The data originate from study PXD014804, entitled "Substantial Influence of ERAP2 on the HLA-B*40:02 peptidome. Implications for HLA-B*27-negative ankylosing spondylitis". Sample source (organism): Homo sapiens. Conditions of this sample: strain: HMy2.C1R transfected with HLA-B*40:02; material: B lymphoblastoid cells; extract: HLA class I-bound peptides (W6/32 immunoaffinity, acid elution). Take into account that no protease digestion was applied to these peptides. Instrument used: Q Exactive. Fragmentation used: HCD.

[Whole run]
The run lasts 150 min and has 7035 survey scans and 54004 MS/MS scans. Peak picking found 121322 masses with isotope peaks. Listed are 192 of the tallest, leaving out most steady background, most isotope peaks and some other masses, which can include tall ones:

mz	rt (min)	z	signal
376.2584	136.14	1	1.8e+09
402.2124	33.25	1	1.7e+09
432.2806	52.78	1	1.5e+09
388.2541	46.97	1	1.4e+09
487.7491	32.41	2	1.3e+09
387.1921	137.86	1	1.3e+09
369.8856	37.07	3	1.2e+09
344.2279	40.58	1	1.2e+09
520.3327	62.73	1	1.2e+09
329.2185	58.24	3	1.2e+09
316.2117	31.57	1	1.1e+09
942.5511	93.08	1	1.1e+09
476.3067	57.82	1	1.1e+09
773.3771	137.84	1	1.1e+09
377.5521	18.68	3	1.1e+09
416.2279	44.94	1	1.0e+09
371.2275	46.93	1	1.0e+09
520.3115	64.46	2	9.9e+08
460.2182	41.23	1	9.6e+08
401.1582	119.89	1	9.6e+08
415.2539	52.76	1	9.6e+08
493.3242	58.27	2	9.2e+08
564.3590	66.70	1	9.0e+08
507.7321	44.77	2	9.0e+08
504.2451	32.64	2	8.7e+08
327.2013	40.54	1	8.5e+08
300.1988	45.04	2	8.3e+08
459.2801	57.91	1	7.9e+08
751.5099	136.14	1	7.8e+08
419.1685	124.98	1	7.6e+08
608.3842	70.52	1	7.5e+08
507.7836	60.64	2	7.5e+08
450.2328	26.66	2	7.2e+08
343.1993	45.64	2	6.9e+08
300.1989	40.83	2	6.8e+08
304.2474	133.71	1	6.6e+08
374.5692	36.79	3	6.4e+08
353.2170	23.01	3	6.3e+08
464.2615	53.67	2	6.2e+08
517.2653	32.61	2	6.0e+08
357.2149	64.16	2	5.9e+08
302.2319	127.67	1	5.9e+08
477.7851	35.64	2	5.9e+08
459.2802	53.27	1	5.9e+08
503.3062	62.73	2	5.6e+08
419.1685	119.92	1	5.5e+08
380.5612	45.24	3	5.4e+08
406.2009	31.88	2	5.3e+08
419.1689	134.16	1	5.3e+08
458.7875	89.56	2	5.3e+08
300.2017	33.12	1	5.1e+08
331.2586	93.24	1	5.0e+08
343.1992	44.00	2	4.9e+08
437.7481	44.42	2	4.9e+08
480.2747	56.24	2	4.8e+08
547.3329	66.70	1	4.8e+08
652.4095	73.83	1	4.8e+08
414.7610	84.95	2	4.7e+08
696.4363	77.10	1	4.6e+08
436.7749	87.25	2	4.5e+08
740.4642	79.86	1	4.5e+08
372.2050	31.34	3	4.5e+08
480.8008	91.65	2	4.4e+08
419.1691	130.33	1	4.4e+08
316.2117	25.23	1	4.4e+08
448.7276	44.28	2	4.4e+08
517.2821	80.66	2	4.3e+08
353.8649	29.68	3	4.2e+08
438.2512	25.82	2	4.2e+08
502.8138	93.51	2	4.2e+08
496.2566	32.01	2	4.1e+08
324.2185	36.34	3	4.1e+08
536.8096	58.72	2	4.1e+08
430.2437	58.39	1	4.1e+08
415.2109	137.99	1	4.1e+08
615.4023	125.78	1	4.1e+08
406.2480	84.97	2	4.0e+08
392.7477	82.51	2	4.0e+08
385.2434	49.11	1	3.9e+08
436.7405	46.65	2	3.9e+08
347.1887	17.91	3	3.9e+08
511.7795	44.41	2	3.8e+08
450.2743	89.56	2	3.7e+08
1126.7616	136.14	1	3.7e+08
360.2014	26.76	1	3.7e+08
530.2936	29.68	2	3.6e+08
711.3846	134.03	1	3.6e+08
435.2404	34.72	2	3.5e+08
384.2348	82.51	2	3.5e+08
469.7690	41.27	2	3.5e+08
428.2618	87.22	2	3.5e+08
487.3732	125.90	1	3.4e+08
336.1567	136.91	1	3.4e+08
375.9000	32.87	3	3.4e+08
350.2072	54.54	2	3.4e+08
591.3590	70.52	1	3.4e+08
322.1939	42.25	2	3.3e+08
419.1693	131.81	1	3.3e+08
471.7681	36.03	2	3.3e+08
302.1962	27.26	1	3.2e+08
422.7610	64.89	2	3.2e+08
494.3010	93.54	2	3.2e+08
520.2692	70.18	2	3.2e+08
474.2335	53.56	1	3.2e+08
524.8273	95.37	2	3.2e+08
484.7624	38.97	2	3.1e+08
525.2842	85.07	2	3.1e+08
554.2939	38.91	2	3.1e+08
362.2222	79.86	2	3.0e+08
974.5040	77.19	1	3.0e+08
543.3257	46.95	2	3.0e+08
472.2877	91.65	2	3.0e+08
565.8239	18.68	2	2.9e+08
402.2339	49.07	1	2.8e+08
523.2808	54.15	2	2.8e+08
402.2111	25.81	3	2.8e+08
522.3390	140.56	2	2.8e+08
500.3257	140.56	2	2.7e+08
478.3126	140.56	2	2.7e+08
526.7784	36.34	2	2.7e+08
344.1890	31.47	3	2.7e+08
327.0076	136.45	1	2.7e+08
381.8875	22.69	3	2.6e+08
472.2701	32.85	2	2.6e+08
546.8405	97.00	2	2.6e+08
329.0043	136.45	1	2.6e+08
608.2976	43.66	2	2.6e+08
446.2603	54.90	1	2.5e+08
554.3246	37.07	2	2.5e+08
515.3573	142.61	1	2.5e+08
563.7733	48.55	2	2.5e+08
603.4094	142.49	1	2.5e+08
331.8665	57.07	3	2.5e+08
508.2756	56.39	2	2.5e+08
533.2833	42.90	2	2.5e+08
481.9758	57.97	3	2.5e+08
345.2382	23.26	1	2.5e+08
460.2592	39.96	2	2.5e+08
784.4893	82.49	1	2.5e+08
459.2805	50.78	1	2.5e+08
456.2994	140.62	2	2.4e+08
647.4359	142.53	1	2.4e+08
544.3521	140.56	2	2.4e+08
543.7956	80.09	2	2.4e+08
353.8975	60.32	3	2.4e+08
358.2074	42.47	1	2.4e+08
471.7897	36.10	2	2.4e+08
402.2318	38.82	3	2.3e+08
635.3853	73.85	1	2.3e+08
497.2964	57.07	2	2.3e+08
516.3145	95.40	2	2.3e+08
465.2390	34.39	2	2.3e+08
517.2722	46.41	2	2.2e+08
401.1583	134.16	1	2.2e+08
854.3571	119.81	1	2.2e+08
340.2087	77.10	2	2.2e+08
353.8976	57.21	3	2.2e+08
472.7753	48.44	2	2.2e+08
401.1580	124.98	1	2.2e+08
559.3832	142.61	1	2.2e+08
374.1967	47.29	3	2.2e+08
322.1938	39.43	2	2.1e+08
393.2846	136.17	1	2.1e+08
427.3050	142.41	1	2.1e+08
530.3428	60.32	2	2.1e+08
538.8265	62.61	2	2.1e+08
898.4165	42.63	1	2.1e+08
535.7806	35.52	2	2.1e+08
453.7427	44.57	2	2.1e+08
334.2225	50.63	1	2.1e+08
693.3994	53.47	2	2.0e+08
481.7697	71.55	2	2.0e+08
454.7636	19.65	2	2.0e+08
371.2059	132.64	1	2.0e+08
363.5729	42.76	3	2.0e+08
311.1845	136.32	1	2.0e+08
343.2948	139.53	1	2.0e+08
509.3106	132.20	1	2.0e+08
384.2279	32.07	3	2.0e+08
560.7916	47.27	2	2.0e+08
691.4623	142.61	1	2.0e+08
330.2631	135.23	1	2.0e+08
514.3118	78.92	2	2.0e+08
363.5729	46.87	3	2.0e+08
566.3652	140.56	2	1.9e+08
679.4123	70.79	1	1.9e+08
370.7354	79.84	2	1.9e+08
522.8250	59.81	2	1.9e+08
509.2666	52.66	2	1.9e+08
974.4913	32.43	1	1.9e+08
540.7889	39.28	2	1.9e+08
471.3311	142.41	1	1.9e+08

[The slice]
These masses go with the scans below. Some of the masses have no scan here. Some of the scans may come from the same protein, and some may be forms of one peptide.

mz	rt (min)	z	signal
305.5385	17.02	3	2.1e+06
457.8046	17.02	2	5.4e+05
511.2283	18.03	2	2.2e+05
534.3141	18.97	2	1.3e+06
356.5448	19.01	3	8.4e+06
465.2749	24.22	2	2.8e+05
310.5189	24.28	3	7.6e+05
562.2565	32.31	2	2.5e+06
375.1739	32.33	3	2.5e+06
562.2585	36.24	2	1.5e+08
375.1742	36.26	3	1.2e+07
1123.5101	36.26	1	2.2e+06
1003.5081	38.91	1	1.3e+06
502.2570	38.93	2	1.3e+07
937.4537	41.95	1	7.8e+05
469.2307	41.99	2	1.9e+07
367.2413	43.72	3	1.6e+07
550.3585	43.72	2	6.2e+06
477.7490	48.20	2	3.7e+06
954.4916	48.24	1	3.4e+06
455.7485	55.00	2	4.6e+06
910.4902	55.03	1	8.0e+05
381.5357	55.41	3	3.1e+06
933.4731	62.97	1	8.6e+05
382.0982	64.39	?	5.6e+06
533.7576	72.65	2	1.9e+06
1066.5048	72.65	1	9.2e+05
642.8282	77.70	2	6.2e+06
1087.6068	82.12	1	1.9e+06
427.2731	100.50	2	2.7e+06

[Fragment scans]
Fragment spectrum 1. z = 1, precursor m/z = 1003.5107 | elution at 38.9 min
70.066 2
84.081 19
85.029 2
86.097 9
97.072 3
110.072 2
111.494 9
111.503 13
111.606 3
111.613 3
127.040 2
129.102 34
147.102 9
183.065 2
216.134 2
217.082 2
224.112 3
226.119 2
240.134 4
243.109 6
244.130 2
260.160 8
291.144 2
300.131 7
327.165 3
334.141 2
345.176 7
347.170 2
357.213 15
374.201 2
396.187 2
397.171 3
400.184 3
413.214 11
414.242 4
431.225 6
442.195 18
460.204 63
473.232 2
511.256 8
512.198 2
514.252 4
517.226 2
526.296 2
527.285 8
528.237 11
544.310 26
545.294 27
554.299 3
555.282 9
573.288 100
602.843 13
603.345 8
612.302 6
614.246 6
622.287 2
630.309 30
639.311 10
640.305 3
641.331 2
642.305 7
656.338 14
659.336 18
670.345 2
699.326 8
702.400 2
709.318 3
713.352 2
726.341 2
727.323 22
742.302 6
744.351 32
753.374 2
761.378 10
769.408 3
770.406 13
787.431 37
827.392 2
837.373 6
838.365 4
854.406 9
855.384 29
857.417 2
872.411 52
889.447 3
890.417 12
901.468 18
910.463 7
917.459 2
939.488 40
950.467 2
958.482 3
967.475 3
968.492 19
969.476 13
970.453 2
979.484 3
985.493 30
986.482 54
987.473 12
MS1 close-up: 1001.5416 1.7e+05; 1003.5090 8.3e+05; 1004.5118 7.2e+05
Interpreted peaks:
y2: 260.160
y3: 374.201
y4: 431.225
y5: 544.310
y6: 659.336
y7: 787.431
b2: 217.082
b3: 345.176
b4: 460.204
b5: 573.288
b6: 630.309
b7: 744.351
b8: 872.411
y4-H2O: 413.214
y5-NH3: 527.285
y6-H2O: 641.331
y6-NH3: 642.305
y7-NH3: 770.406
b4-H2O: 442.195
b5-H2O: 555.282
b6-H2O: 612.302
b7-H2O: 726.341
b7-NH3: 727.323
b8-H2O: 854.406
b8-NH3: 855.384
a5: 545.294
precursor-H2O: 985.493
precursor-NH3: 986.482
internal KD-CO: 216.134
internal NQ: 243.109
internal KD: 244.130
internal GNQ: 300.131
internal KDI: 357.213
internal DIGN: 400.184
imm(K-NH3): 84.081
imm(L/I): 86.097
Peptide: SEKDIGNQL [secure, 99%]
From: Transformation/transcription domain-associated protein (TRRAP, Q9Y4A5)

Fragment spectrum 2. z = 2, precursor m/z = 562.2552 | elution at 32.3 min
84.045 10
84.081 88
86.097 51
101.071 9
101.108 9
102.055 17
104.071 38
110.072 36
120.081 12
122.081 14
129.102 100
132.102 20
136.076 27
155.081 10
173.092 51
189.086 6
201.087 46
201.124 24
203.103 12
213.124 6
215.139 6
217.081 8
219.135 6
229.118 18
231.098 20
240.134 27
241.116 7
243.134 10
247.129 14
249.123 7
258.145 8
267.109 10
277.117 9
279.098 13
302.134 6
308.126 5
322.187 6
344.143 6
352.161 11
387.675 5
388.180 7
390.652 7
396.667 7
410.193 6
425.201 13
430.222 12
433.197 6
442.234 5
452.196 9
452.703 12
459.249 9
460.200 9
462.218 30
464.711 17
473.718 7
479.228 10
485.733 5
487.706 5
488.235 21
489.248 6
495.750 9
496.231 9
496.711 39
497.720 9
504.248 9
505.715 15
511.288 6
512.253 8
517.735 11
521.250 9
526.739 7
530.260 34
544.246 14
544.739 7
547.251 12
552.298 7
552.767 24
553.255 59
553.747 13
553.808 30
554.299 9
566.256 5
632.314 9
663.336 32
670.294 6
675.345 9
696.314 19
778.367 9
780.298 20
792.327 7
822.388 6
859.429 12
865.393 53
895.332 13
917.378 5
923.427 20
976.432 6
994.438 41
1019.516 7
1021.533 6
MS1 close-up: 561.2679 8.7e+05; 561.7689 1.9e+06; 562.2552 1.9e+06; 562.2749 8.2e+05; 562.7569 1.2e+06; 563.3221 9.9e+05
Interpreted peaks:
y1: 132.102
y2: 247.129
y3: 410.193
y4: 547.251
y5: 675.345
y6: 822.388
y7: 923.427
y7^2+: 462.218
y8^2+: 526.739
b2: 201.087
b3: 302.134
b8^2+: 496.711
y2-H2O: 229.118
y7-CH4SO: 859.429
y7-CH4SO^2+: 430.222
y8-H2O^2+: 517.735
b6-H2O: 696.314
b8-H2O^2+: 487.706
a2: 173.092
precursor-CH4SO^2+: 530.260
precursor-H2O^2+: 553.255
precursor-NH3^2+: 553.747
imm(E-H2O): 84.045
imm(K-NH3): 84.081
imm(L/I): 86.097
imm(K): 101.108
imm(E): 102.055
imm(H): 110.072
imm(Y): 136.076
Peptide: AETM(+15.99)KHYDL [probable, 90%]
From: Protein furry homolog-like (FRYL, O94915)

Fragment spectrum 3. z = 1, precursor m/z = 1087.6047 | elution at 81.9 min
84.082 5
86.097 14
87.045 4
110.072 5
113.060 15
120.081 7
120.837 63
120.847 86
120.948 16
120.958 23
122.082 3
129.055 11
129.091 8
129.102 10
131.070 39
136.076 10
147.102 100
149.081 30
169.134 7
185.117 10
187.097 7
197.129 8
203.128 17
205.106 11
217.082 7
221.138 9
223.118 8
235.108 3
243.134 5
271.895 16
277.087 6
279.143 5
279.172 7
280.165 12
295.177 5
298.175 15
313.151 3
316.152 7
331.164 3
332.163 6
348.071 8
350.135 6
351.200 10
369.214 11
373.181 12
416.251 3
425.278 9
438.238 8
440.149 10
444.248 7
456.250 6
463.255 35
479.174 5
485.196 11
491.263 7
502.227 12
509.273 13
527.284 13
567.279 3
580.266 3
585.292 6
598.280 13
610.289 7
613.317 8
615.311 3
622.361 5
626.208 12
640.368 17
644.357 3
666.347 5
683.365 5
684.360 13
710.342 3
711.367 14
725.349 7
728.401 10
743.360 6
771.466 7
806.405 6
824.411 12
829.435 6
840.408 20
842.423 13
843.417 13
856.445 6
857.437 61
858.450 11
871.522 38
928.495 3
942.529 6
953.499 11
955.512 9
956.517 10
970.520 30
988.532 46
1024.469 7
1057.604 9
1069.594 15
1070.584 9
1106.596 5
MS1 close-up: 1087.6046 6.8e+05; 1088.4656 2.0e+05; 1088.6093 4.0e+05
Interpreted peaks:
y7: 871.522
b2: 217.082
b3: 373.181
b4: 502.227
b5: 615.311
b6: 728.401
b7: 857.437
b8: 970.520
b4-NH3: 485.196
b5-NH3: 598.280
b6-NH3: 711.367
b7-NH3: 840.408
b8-NH3: 953.499
a8: 942.529
precursor-H2O: 1069.594
precursor-NH3: 1070.584
imm(L/I): 86.097
Peptide: SERELLEIV [secure, 99%]
From: S-adenosylmethionine synthase isoform type-2 (MAT2A, P31153)

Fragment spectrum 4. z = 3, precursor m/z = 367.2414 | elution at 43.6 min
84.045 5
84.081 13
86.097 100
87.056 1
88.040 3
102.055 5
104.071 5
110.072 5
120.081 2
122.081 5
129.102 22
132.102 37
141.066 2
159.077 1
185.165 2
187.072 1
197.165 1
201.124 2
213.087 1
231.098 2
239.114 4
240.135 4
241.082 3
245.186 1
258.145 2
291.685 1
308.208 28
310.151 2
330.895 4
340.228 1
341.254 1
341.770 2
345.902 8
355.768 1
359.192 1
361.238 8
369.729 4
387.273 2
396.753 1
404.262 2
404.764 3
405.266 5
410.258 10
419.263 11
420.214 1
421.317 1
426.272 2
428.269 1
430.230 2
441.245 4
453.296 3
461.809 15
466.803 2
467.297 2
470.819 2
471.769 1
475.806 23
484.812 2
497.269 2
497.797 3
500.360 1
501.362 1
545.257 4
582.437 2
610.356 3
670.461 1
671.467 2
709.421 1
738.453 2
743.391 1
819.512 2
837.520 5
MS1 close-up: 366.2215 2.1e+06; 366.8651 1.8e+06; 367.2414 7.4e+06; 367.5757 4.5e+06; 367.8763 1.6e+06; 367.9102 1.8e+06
Interpreted peaks:
y1: 132.102
y2: 245.186
y7^2+: 421.317
b4^2+: 258.145
b7^2+: 428.269
b8^2+: 484.812
b2-H2O: 241.082
b4-H2O: 497.269
b5-H2O: 610.356
b6-H2O: 738.453
b6-H2O^2+: 369.729
b7-H2O: 837.520
b7-H2O^2+: 419.263
b8-H2O^2+: 475.806
a1: 102.055
a2: 231.098
a3: 359.192
precursor-H2O^3+: 361.238
internal IKV: 341.254
imm(E-H2O): 84.045
imm(K-NH3): 84.081
imm(L/I): 86.097
Peptide: EEKKIKVIL [secure, 99%]
From: Tyrosine-protein kinase JAK1 (JAK1, P23458)

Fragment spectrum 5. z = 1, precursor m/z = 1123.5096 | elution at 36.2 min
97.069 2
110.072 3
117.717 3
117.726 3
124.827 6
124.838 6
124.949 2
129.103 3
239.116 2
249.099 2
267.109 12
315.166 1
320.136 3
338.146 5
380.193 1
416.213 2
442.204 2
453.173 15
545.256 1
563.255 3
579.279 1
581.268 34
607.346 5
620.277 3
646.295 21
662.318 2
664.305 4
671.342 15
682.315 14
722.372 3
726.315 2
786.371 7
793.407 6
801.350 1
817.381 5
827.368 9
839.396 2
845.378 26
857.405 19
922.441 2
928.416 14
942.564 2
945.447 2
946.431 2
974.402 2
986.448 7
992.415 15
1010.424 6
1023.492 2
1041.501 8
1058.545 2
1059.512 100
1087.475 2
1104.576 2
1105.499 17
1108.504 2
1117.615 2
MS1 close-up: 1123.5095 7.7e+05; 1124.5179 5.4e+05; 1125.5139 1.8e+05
Interpreted peaks:
y3: 442.204
y5: 671.342
y6: 786.371
y7: 857.405
y8: 986.448
b2: 267.109
b3: 338.146
b4: 453.173
b5: 581.268
b6: 682.315
b7: 845.378
b8: 992.415
y5-CH4SO: 607.346
y6-CH4SO: 722.372
y7-CH4SO: 793.407
y7-H2O: 839.396
b5-H2O: 563.255
b6-H2O: 664.305
b7-H2O: 827.368
b8-CH4SO: 928.416
b8-H2O: 974.402
a2: 239.116
a7: 817.381
precursor-CH4SO: 1059.512
precursor-H2O: 1105.499
internal ADK: 315.166
internal ADKT: 416.213
imm(H): 110.072
Peptide: HEADKTYM(+15.99)L [secure, 99%]
From: TIP41-like protein (TIPRL, O75663)

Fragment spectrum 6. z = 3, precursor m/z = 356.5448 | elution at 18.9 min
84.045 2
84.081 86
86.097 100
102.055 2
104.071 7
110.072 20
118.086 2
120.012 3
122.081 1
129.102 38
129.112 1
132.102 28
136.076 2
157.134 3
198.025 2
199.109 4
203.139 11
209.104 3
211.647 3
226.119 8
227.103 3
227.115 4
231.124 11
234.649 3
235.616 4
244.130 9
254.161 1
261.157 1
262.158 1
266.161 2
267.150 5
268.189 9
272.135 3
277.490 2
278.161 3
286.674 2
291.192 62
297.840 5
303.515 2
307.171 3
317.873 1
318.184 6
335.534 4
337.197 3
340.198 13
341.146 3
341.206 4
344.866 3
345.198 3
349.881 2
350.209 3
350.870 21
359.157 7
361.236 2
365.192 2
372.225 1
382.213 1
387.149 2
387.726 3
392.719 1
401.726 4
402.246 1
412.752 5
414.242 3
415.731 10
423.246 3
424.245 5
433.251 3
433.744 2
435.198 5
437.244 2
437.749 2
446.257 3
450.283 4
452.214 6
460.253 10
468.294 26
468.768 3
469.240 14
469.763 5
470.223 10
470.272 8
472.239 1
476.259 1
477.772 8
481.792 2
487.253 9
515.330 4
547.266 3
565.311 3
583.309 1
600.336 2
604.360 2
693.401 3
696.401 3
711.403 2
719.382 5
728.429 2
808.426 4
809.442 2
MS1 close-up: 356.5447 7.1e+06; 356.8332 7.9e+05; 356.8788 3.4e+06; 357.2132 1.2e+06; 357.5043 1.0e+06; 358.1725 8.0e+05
Interpreted peaks:
y1: 132.102
y2: 203.139
y3: 340.198
y4: 468.294
y4^2+: 234.649
y5^2+: 291.192
y6: 696.401
y7^2+: 412.752
y8^2+: 470.272
b2: 244.130
b3: 372.225
b4: 487.253
b5: 600.336
b6: 728.429
b7^2+: 433.251
b8^2+: 468.768
y4-H2O: 450.283
b2-H2O: 226.119
b2-NH3: 227.103
b4-H2O: 469.240
b4-NH3: 470.223
b4-NH3^2+: 235.616
b5-NH3: 583.309
b6-NH3: 711.403
b7-H2O^2+: 424.245
b8-NH3^2+: 460.253
precursor-NH3^3+: 350.870
internal HA: 209.104
internal KH: 266.161
internal KHA: 337.197
internal DKD: 359.157
internal DKDI: 472.239
imm(K-NH3): 84.081
imm(L/I): 86.097
imm(H): 110.072
Peptide: KDKDIKHAL [secure, 99%]
From: Protein furry homolog-like (FRYL, O94915) (or a close relative)

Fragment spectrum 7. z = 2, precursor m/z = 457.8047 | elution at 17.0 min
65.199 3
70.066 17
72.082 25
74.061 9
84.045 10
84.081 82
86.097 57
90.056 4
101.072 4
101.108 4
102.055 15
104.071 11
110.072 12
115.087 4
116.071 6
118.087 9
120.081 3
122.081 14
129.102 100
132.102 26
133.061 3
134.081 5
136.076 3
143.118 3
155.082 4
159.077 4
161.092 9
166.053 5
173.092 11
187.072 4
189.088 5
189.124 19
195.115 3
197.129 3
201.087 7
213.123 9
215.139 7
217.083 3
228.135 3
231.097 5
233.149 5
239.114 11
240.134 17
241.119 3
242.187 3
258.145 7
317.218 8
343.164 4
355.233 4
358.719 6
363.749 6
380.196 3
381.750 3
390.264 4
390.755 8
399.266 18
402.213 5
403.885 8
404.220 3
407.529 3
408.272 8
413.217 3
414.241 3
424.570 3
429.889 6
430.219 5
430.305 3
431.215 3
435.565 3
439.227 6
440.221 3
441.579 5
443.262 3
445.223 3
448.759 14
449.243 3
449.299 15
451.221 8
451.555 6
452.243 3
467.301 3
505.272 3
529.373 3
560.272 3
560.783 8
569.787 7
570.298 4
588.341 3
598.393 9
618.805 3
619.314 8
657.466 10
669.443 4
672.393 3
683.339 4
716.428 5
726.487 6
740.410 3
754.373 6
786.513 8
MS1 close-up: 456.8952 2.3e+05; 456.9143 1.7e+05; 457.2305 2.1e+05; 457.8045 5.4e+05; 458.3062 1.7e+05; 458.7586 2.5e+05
Interpreted peaks:
y1: 118.087
y2: 189.124
y3: 317.218
y4: 430.305
y5: 529.373
y6: 657.466
y7: 786.513
b2: 258.145
b5: 598.393
b6: 726.487
b6^2+: 363.749
b7^2+: 399.266
b2-H2O: 240.134
b2-NH3: 241.119
b4-H2O: 467.301
b6-NH3^2+: 355.233
b7-H2O^2+: 390.264
b7-NH3^2+: 390.755
a1: 101.108
precursor-NH3^2+: 449.299
imm(V): 72.082
imm(E-H2O): 84.045
imm(K-NH3): 84.081
imm(L/I): 86.097
imm(E): 102.055
Peptide: KEKVIKAV [secure, 99%]
From: S-adenosylmethionine synthase isoform type-2 (MAT2A, P31153)

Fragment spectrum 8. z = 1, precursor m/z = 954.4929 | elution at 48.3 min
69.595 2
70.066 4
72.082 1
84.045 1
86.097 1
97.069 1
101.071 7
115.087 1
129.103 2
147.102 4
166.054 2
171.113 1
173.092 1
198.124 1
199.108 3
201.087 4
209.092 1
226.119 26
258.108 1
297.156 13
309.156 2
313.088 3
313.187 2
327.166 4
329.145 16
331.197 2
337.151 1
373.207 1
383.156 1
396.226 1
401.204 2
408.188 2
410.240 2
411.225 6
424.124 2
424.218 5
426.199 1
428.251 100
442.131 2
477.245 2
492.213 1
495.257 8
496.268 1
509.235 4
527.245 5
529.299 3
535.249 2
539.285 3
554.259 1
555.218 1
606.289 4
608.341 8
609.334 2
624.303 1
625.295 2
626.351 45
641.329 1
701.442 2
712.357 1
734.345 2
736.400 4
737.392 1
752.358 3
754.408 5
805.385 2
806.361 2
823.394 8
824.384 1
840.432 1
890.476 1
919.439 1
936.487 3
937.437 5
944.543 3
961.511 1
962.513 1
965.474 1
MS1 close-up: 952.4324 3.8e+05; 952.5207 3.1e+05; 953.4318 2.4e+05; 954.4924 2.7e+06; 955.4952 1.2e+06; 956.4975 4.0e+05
Interpreted peaks:
y3: 331.197
y4: 428.251
y5: 529.299
y6: 626.351
y7: 754.408
b2: 201.087
b3: 329.145
b4: 426.199
b5: 527.245
b6: 624.303
b7: 752.358
b8: 823.394
y3-H2O: 313.187
y4-H2O: 410.240
y4-NH3: 411.225
y6-H2O: 608.341
y7-H2O: 736.400
y7-NH3: 737.392
b4-H2O: 408.188
b5-H2O: 509.235
b6-H2O: 606.289
b7-H2O: 734.345
b8-H2O: 805.385
b8-NH3: 806.361
a2: 173.092
precursor-H2O: 936.487
internal PT-CO: 171.113
internal QP-CO: 198.124
internal PT: 199.108
internal QP: 226.119
internal EQ: 258.108
internal PQA: 297.156
internal QPT-H2O: 309.156
internal QPT: 327.166
internal QPTP: 424.218
internal PTPQA: 495.257
imm(P): 70.066
imm(E-H2O): 84.045
imm(L/I): 86.097
imm(Q): 101.071
Peptide: AEQPTPQAL [secure, 99%]
From: Ataxin-2-like protein (ATXN2L, Q8WWM7)

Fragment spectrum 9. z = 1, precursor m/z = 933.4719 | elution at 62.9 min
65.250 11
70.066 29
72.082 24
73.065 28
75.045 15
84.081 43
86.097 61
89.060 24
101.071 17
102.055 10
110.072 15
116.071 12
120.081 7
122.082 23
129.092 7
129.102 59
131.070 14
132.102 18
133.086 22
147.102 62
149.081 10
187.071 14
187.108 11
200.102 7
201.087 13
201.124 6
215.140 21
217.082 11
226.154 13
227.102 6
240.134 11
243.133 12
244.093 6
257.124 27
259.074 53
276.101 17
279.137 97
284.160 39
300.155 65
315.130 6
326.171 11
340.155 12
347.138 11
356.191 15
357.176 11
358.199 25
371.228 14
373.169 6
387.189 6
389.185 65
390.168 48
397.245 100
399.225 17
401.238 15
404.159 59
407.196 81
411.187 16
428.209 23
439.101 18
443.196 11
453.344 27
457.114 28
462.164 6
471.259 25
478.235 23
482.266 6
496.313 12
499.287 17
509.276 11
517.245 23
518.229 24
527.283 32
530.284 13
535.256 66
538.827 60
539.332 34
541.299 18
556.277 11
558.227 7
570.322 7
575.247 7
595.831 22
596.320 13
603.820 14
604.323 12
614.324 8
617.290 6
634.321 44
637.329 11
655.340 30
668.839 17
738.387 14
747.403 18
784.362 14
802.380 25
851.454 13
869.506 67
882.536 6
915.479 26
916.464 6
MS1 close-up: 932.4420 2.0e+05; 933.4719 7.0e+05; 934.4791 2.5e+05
Interpreted peaks:
y1: 132.102
y2: 279.137
y3: 407.196
y4: 478.235
y5: 535.256
y6: 634.321
y7: 747.403
b2: 187.071
b3: 300.155
b4: 399.225
b6: 527.283
b7: 655.340
b8: 802.380
y2-CH4SO: 215.140
y3-H2O: 389.185
y5-CH4SO: 471.259
y5-NH3: 518.229
y6-CH4SO: 570.322
y6-NH3: 617.290
b6-H2O: 509.276
b7-H2O: 637.329
b8-H2O: 784.362
a4: 371.228
a6: 499.287
internal GAQ: 257.124
internal AQM(+15.99): 347.138
internal VGAQ: 356.191
internal GAQM(+15.99): 404.159
imm(V): 72.082
imm(L/I): 86.097
imm(Q): 101.071
imm(E): 102.055
Peptide: GELVGAQM(+15.99)L [secure, 99%]
From: Protein ARMCX6 (ARMCX6, Q7L4S7)

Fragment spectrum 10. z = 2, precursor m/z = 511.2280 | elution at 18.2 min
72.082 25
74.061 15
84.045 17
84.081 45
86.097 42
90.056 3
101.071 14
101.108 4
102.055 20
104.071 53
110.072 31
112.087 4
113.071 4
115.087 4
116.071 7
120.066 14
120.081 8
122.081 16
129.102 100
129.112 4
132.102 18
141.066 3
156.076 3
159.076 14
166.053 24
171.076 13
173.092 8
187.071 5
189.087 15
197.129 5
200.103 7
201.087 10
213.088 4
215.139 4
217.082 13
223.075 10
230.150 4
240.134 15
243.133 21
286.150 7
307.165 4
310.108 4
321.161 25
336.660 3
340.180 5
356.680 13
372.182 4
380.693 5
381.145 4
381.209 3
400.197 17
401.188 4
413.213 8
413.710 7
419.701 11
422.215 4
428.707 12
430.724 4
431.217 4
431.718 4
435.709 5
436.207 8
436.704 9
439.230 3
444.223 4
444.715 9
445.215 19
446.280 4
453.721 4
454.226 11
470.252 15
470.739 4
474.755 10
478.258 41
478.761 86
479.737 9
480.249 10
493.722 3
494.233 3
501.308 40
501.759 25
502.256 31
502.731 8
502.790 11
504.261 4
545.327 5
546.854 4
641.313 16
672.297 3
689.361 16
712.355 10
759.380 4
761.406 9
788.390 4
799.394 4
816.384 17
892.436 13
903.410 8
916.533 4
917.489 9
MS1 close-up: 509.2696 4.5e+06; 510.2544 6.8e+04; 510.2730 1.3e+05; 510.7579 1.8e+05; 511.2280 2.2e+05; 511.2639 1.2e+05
Interpreted peaks:
y1: 166.053
y2: 223.075
y3: 310.108
y4: 381.145
b2: 286.150
b4: 504.261
b5: 641.313
b5^2+: 321.161
b6: 712.355
b6^2+: 356.680
b7: 799.394
b7^2+: 400.197
b8^2+: 428.707
y2-CH4SO: 159.076
b8-H2O^2+: 419.701
a1: 129.112
imm(E-H2O): 84.045
imm(E): 102.055
imm(H): 110.072
imm(R-NH3): 112.087
imm(F): 120.081
Peptide: REFAHASGM(+15.99) [secure, 98%]
From: Zinc finger and BTB domain-containing protein 40 (ZBTB40, Q9NUA8)

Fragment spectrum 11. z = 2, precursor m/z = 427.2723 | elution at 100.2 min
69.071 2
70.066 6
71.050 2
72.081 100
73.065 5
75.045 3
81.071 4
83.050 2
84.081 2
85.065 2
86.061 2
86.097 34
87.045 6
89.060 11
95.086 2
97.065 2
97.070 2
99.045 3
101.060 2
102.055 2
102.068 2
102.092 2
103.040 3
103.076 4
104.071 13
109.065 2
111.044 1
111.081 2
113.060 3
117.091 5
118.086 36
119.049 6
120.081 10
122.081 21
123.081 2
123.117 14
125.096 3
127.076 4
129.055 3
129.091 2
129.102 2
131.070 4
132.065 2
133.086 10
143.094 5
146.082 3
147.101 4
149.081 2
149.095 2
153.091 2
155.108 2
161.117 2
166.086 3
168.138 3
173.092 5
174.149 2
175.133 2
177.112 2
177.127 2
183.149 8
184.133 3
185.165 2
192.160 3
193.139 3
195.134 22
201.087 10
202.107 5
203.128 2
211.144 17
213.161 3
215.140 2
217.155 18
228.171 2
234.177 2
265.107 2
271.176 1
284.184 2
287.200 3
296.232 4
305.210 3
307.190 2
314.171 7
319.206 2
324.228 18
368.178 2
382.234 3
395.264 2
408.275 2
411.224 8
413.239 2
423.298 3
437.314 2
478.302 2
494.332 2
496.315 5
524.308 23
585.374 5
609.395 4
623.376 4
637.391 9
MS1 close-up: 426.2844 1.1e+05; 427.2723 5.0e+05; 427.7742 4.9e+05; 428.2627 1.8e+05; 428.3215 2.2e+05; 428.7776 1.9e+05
Interpreted peaks:
y1: 118.086
y2: 217.155
b2: 201.087
b3: 314.171
b4: 411.224
b5: 524.308
b6: 637.391
a2: 173.092
a5: 496.315
a6: 609.395
internal LP-CO: 183.149
internal IV-CO: 185.165
internal LP: 211.144
internal IV: 213.161
internal LPI: 324.228
internal PIIV: 423.298
internal LPII: 437.314
imm(P): 70.066
imm(V): 72.081
imm(L/I): 86.097
imm(E): 102.055
Peptide: AELPIIVV [secure, 98%]
From: Transformation/transcription domain-associated protein (TRRAP, Q9Y4A5)

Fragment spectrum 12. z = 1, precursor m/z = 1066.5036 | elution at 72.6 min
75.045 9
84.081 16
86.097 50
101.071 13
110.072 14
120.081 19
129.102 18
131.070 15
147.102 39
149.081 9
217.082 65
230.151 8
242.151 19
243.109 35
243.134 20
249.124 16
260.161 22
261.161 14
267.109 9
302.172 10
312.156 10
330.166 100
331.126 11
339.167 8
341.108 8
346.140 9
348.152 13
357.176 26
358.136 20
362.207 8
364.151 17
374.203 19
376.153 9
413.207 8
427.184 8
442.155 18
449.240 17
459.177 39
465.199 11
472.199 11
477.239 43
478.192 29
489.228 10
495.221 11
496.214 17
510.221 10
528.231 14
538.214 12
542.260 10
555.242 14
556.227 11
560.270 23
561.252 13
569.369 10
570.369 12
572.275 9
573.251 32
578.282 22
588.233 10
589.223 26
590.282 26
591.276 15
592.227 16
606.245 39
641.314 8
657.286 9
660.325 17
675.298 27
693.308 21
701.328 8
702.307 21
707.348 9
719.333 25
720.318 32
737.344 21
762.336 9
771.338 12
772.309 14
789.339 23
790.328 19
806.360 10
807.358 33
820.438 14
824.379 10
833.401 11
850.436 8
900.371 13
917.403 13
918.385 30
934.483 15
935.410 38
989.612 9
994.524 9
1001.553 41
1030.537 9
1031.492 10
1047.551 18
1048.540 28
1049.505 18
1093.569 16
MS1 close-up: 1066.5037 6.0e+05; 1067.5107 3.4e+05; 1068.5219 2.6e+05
Interpreted peaks:
y2: 260.161
y3: 374.203
y4: 489.228
y5: 590.282
y6: 737.344
y7: 850.436
b2: 217.082
b3: 330.166
b4: 477.239
b5: 578.282
b6: 693.308
b7: 807.358
b8: 935.410
y2-H2O: 242.151
y4-NH3: 472.199
y5-H2O: 572.275
y5-NH3: 573.251
y6-H2O: 719.333
y6-NH3: 720.318
y7-NH3: 833.401
b5-H2O: 560.270
b6-H2O: 675.298
b7-H2O: 789.339
b7-NH3: 790.328
b8-H2O: 917.403
b8-NH3: 918.385
a3: 302.172
a4: 449.240
internal NQ: 243.109
internal EI: 243.134
internal FT: 249.124
internal IF: 261.161
internal TDN: 331.126
internal FTD-H2O: 346.140
internal DNQ: 358.136
internal IFT: 362.207
internal FTD: 364.151
internal FTDN: 478.192
imm(L/I): 86.097
imm(Q): 101.071
imm(F): 120.081
Peptide: SEIFTDNQI [secure, 99%]
From: Zinc finger and BTB domain-containing protein 40 (ZBTB40, Q9NUA8)

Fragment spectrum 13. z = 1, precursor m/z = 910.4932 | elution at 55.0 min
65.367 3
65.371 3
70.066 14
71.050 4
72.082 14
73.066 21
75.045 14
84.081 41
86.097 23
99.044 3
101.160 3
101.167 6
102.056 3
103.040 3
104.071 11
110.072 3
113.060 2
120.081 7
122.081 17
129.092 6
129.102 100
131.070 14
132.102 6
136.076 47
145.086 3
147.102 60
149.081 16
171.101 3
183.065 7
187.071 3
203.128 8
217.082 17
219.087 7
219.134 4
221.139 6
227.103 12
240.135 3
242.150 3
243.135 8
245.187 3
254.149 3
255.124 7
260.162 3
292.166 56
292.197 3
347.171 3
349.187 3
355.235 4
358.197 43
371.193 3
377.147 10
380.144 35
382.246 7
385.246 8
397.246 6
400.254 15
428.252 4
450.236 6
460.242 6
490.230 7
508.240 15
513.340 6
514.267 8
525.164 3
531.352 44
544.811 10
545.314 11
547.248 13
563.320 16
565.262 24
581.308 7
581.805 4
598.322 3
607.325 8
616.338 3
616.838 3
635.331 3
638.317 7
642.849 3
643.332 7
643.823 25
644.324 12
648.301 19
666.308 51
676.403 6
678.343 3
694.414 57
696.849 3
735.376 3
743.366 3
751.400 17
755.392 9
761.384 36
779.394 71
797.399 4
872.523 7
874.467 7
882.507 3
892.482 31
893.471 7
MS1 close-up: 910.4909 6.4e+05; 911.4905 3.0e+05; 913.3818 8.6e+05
Interpreted peaks:
y1: 132.102
y2: 245.187
y5: 531.352
y6: 694.414
b2: 217.082
b3: 380.144
b4: 508.240
b5: 565.262
b6: 666.308
b7: 779.394
y4-H2O: 385.246
y5-H2O: 513.340
y6-H2O: 676.403
b4-H2O: 490.230
b5-H2O: 547.248
b6-H2O: 648.301
b7-H2O: 761.384
a6: 638.317
a7: 751.400
precursor-H2O: 892.482
precursor-NH3: 893.471
internal YKG: 349.187
internal KGTL: 400.254
internal YKGT: 450.236
imm(K-NH3): 84.081
imm(L/I): 86.097
imm(Y): 136.076
Peptide: TDYKGTLL [secure, 99%]
From: TIP41-like protein (TIPRL, O75663)

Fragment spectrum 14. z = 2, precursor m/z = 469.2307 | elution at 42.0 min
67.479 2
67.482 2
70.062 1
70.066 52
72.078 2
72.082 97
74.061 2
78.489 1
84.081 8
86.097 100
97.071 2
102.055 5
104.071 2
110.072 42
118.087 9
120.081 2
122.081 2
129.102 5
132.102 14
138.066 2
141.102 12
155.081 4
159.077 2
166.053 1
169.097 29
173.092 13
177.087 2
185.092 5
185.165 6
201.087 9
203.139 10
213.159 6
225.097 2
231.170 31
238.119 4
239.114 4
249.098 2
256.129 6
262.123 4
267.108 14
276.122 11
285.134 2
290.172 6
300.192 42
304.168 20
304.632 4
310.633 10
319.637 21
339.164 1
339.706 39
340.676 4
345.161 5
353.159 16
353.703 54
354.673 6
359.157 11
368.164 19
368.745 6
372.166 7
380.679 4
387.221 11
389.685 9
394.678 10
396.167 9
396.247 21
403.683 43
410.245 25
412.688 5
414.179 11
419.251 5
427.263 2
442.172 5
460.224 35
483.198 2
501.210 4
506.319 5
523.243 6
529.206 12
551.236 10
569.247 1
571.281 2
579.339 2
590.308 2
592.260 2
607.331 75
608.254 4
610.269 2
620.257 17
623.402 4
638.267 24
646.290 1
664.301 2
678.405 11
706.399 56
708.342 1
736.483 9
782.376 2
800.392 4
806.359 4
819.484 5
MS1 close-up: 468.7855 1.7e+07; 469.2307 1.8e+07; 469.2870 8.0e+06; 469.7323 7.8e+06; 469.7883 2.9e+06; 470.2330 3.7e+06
Interpreted peaks:
y1: 132.102
y2: 203.139
y3: 300.192
y4: 387.221
y7: 800.392
b2: 267.108
b3: 414.179
b4: 551.236
b4^2+: 276.122
b5: 638.267
b5^2+: 319.637
b6^2+: 368.164
b7: 806.359
b7^2+: 403.683
y7-H2O: 782.376
b2-H2O: 249.098
b3-H2O: 396.167
b5-H2O: 620.257
b5-H2O^2+: 310.633
b6-H2O^2+: 359.157
b7-H2O^2+: 394.678
a2: 239.114
a4: 523.243
precursor-H2O^2+: 460.224
internal PA-CO: 141.102
internal PA: 169.097
internal SP: 185.092
internal HS: 225.097
internal SPA-H2O: 238.119
internal SPA: 256.129
internal FH: 285.134
internal FHS: 372.166
internal EFHS: 501.210
imm(P): 70.066
imm(L/I): 86.097
imm(E): 102.055
imm(H): 110.072
imm(F): 120.081
Peptide: HEFHSPAL [secure, 99%]
From: EH domain-containing protein 4 (EHD4, Q9H223) (or a close relative)

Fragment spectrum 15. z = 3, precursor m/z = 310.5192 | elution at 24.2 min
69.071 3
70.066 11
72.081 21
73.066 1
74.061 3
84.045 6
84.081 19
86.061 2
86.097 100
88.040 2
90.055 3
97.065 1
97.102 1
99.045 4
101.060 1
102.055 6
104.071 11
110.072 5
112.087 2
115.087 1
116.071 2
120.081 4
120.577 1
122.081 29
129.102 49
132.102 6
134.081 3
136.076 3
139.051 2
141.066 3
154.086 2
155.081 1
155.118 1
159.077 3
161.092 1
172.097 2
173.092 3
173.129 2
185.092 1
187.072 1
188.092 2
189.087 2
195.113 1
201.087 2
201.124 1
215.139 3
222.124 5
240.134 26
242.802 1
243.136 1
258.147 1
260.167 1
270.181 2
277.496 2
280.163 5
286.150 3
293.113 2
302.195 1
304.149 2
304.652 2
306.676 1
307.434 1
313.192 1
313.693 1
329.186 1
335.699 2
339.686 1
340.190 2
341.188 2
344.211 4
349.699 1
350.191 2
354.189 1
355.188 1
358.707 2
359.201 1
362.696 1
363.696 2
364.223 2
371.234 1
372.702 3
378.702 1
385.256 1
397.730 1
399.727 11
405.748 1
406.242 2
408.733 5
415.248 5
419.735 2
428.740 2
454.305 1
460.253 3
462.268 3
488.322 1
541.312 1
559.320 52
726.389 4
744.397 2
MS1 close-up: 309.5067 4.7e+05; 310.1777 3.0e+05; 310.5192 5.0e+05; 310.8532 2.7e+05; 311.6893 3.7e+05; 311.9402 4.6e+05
Interpreted peaks:
y1: 132.102
y5: 559.320
y5^2+: 280.163
b2: 258.147
b3: 371.234
b4^2+: 243.136
b6^2+: 335.699
b7^2+: 399.727
b2-H2O: 240.134
imm(E-H2O): 84.045
imm(K-NH3): 84.081
imm(L/I): 86.097
imm(E): 102.055
Peptide: KELNGKQI [probable, 90%]
From: Polyadenylate-binding protein 1 (PABPC1, P11940) (or a close relative)

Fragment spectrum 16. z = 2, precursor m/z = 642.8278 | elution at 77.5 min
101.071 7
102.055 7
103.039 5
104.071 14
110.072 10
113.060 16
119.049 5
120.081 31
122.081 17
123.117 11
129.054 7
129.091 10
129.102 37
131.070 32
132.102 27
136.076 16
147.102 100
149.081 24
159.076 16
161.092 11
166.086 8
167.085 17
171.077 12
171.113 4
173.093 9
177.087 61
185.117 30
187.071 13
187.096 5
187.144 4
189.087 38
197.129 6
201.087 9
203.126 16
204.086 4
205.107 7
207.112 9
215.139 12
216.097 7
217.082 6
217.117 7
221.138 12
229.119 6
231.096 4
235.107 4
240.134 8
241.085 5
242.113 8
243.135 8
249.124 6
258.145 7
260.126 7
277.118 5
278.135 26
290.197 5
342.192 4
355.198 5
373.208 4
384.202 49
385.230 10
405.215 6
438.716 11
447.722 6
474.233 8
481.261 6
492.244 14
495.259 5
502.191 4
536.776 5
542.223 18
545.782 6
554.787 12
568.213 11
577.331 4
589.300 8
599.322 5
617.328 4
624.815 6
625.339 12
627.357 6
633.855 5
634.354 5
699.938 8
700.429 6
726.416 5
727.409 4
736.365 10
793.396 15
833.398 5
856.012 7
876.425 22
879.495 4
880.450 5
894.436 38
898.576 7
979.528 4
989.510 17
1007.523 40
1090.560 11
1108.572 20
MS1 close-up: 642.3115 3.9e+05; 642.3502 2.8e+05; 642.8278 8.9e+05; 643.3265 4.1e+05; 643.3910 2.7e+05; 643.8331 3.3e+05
Interpreted peaks:
y2: 177.087
y3: 278.135
y9: 880.450
b2: 258.145
b3: 405.215
b4: 492.244
b5: 589.300
b6: 736.365
b7: 793.396
b8: 894.436
b8^2+: 447.722
b9: 1007.523
b10: 1108.572
b10^2+: 554.787
y2-H2O: 159.076
y3-H2O: 260.126
y4-H2O: 373.208
b2-H2O: 240.134
b4-H2O: 474.233
b8-H2O: 876.425
b8-H2O^2+: 438.716
b9-H2O: 989.510
b9-H2O^2+: 495.259
b10-H2O: 1090.560
b10-H2O^2+: 545.782
a9: 979.528
internal PFGTIT: 617.328
imm(E): 102.055
imm(F): 120.081
Peptide: KEFSPFGTITSA [secure, 99%]
From: Polyadenylate-binding protein 1 (PABPC1, P11940)

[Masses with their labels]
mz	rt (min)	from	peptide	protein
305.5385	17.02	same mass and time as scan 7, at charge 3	KEKVIKAV	MAT2A
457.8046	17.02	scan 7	KEKVIKAV	MAT2A
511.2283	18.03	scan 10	REFAHASGM(+15.99)	ZBTB40
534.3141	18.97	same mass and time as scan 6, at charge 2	KDKDIKHAL	FRYL (or a close relative)
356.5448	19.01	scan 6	KDKDIKHAL	FRYL (or a close relative)
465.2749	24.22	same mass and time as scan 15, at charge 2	KELNGKQI	PABPC1 (or a close relative)
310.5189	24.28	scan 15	KELNGKQI	PABPC1 (or a close relative)
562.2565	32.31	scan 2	AETM(+15.99)KHYDL	FRYL
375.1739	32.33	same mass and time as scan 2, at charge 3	AETM(+15.99)KHYDL	FRYL
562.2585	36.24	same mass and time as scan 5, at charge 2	HEADKTYM(+15.99)L	TIPRL
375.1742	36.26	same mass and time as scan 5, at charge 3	HEADKTYM(+15.99)L	TIPRL
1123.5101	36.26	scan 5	HEADKTYM(+15.99)L	TIPRL
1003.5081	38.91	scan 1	SEKDIGNQL	TRRAP
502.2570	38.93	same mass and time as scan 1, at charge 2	SEKDIGNQL	TRRAP
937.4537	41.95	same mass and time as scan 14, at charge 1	HEFHSPAL	EHD4 (or a close relative)
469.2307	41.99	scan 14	HEFHSPAL	EHD4 (or a close relative)
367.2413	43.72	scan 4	EEKKIKVIL	JAK1
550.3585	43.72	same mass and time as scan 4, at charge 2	EEKKIKVIL	JAK1
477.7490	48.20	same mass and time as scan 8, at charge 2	AEQPTPQAL	ATXN2L
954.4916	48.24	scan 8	AEQPTPQAL	ATXN2L
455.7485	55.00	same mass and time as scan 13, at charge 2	TDYKGTLL	TIPRL
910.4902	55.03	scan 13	TDYKGTLL	TIPRL
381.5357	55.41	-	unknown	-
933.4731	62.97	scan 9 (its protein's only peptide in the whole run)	GELVGAQM(+15.99)L	ARMCX6 (rests on one peptide)
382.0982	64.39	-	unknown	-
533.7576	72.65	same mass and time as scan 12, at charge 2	SEIFTDNQI	ZBTB40
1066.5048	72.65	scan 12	SEIFTDNQI	ZBTB40
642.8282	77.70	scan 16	KEFSPFGTITSA	PABPC1
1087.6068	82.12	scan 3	SERELLEIV	MAT2A
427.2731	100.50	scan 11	AELPIIVV	TRRAP

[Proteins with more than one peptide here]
- Scans 1 and 11: 2 peptides of Transformation/transcription domain-associated protein (TRRAP, Q9Y4A5). These scans cover residues 226-233 and 2580-2588 of its 3859 residues.
- Scans 2 and 6: 2 peptides of Protein furry homolog-like (FRYL, O94915). These scans cover residues 257-265 and 1882-1890 of its 3013 residues. 1 of the peptides could also come from a close relative.
- Scans 3 and 7: 2 peptides of S-adenosylmethionine synthase isoform type-2 (MAT2A, P31153). These scans cover residues 223-230 and 341-349 of its 395 residues.
- Scans 5 and 13: 2 peptides of TIP41-like protein (TIPRL, O75663). These scans cover residues 114-121 and 203-211 of its 272 residues.
- Scans 10 and 12: 2 peptides of Zinc finger and BTB domain-containing protein 40 (ZBTB40, Q9NUA8). These scans cover residues 474-482 and 814-822 of its 1239 residues.
- Scans 15 and 16: 2 peptides of Polyadenylate-binding protein 1 (PABPC1, P11940). These scans cover residues 254-261 and 312-323 of its 636 residues. 1 of the peptides could also come from a close relative.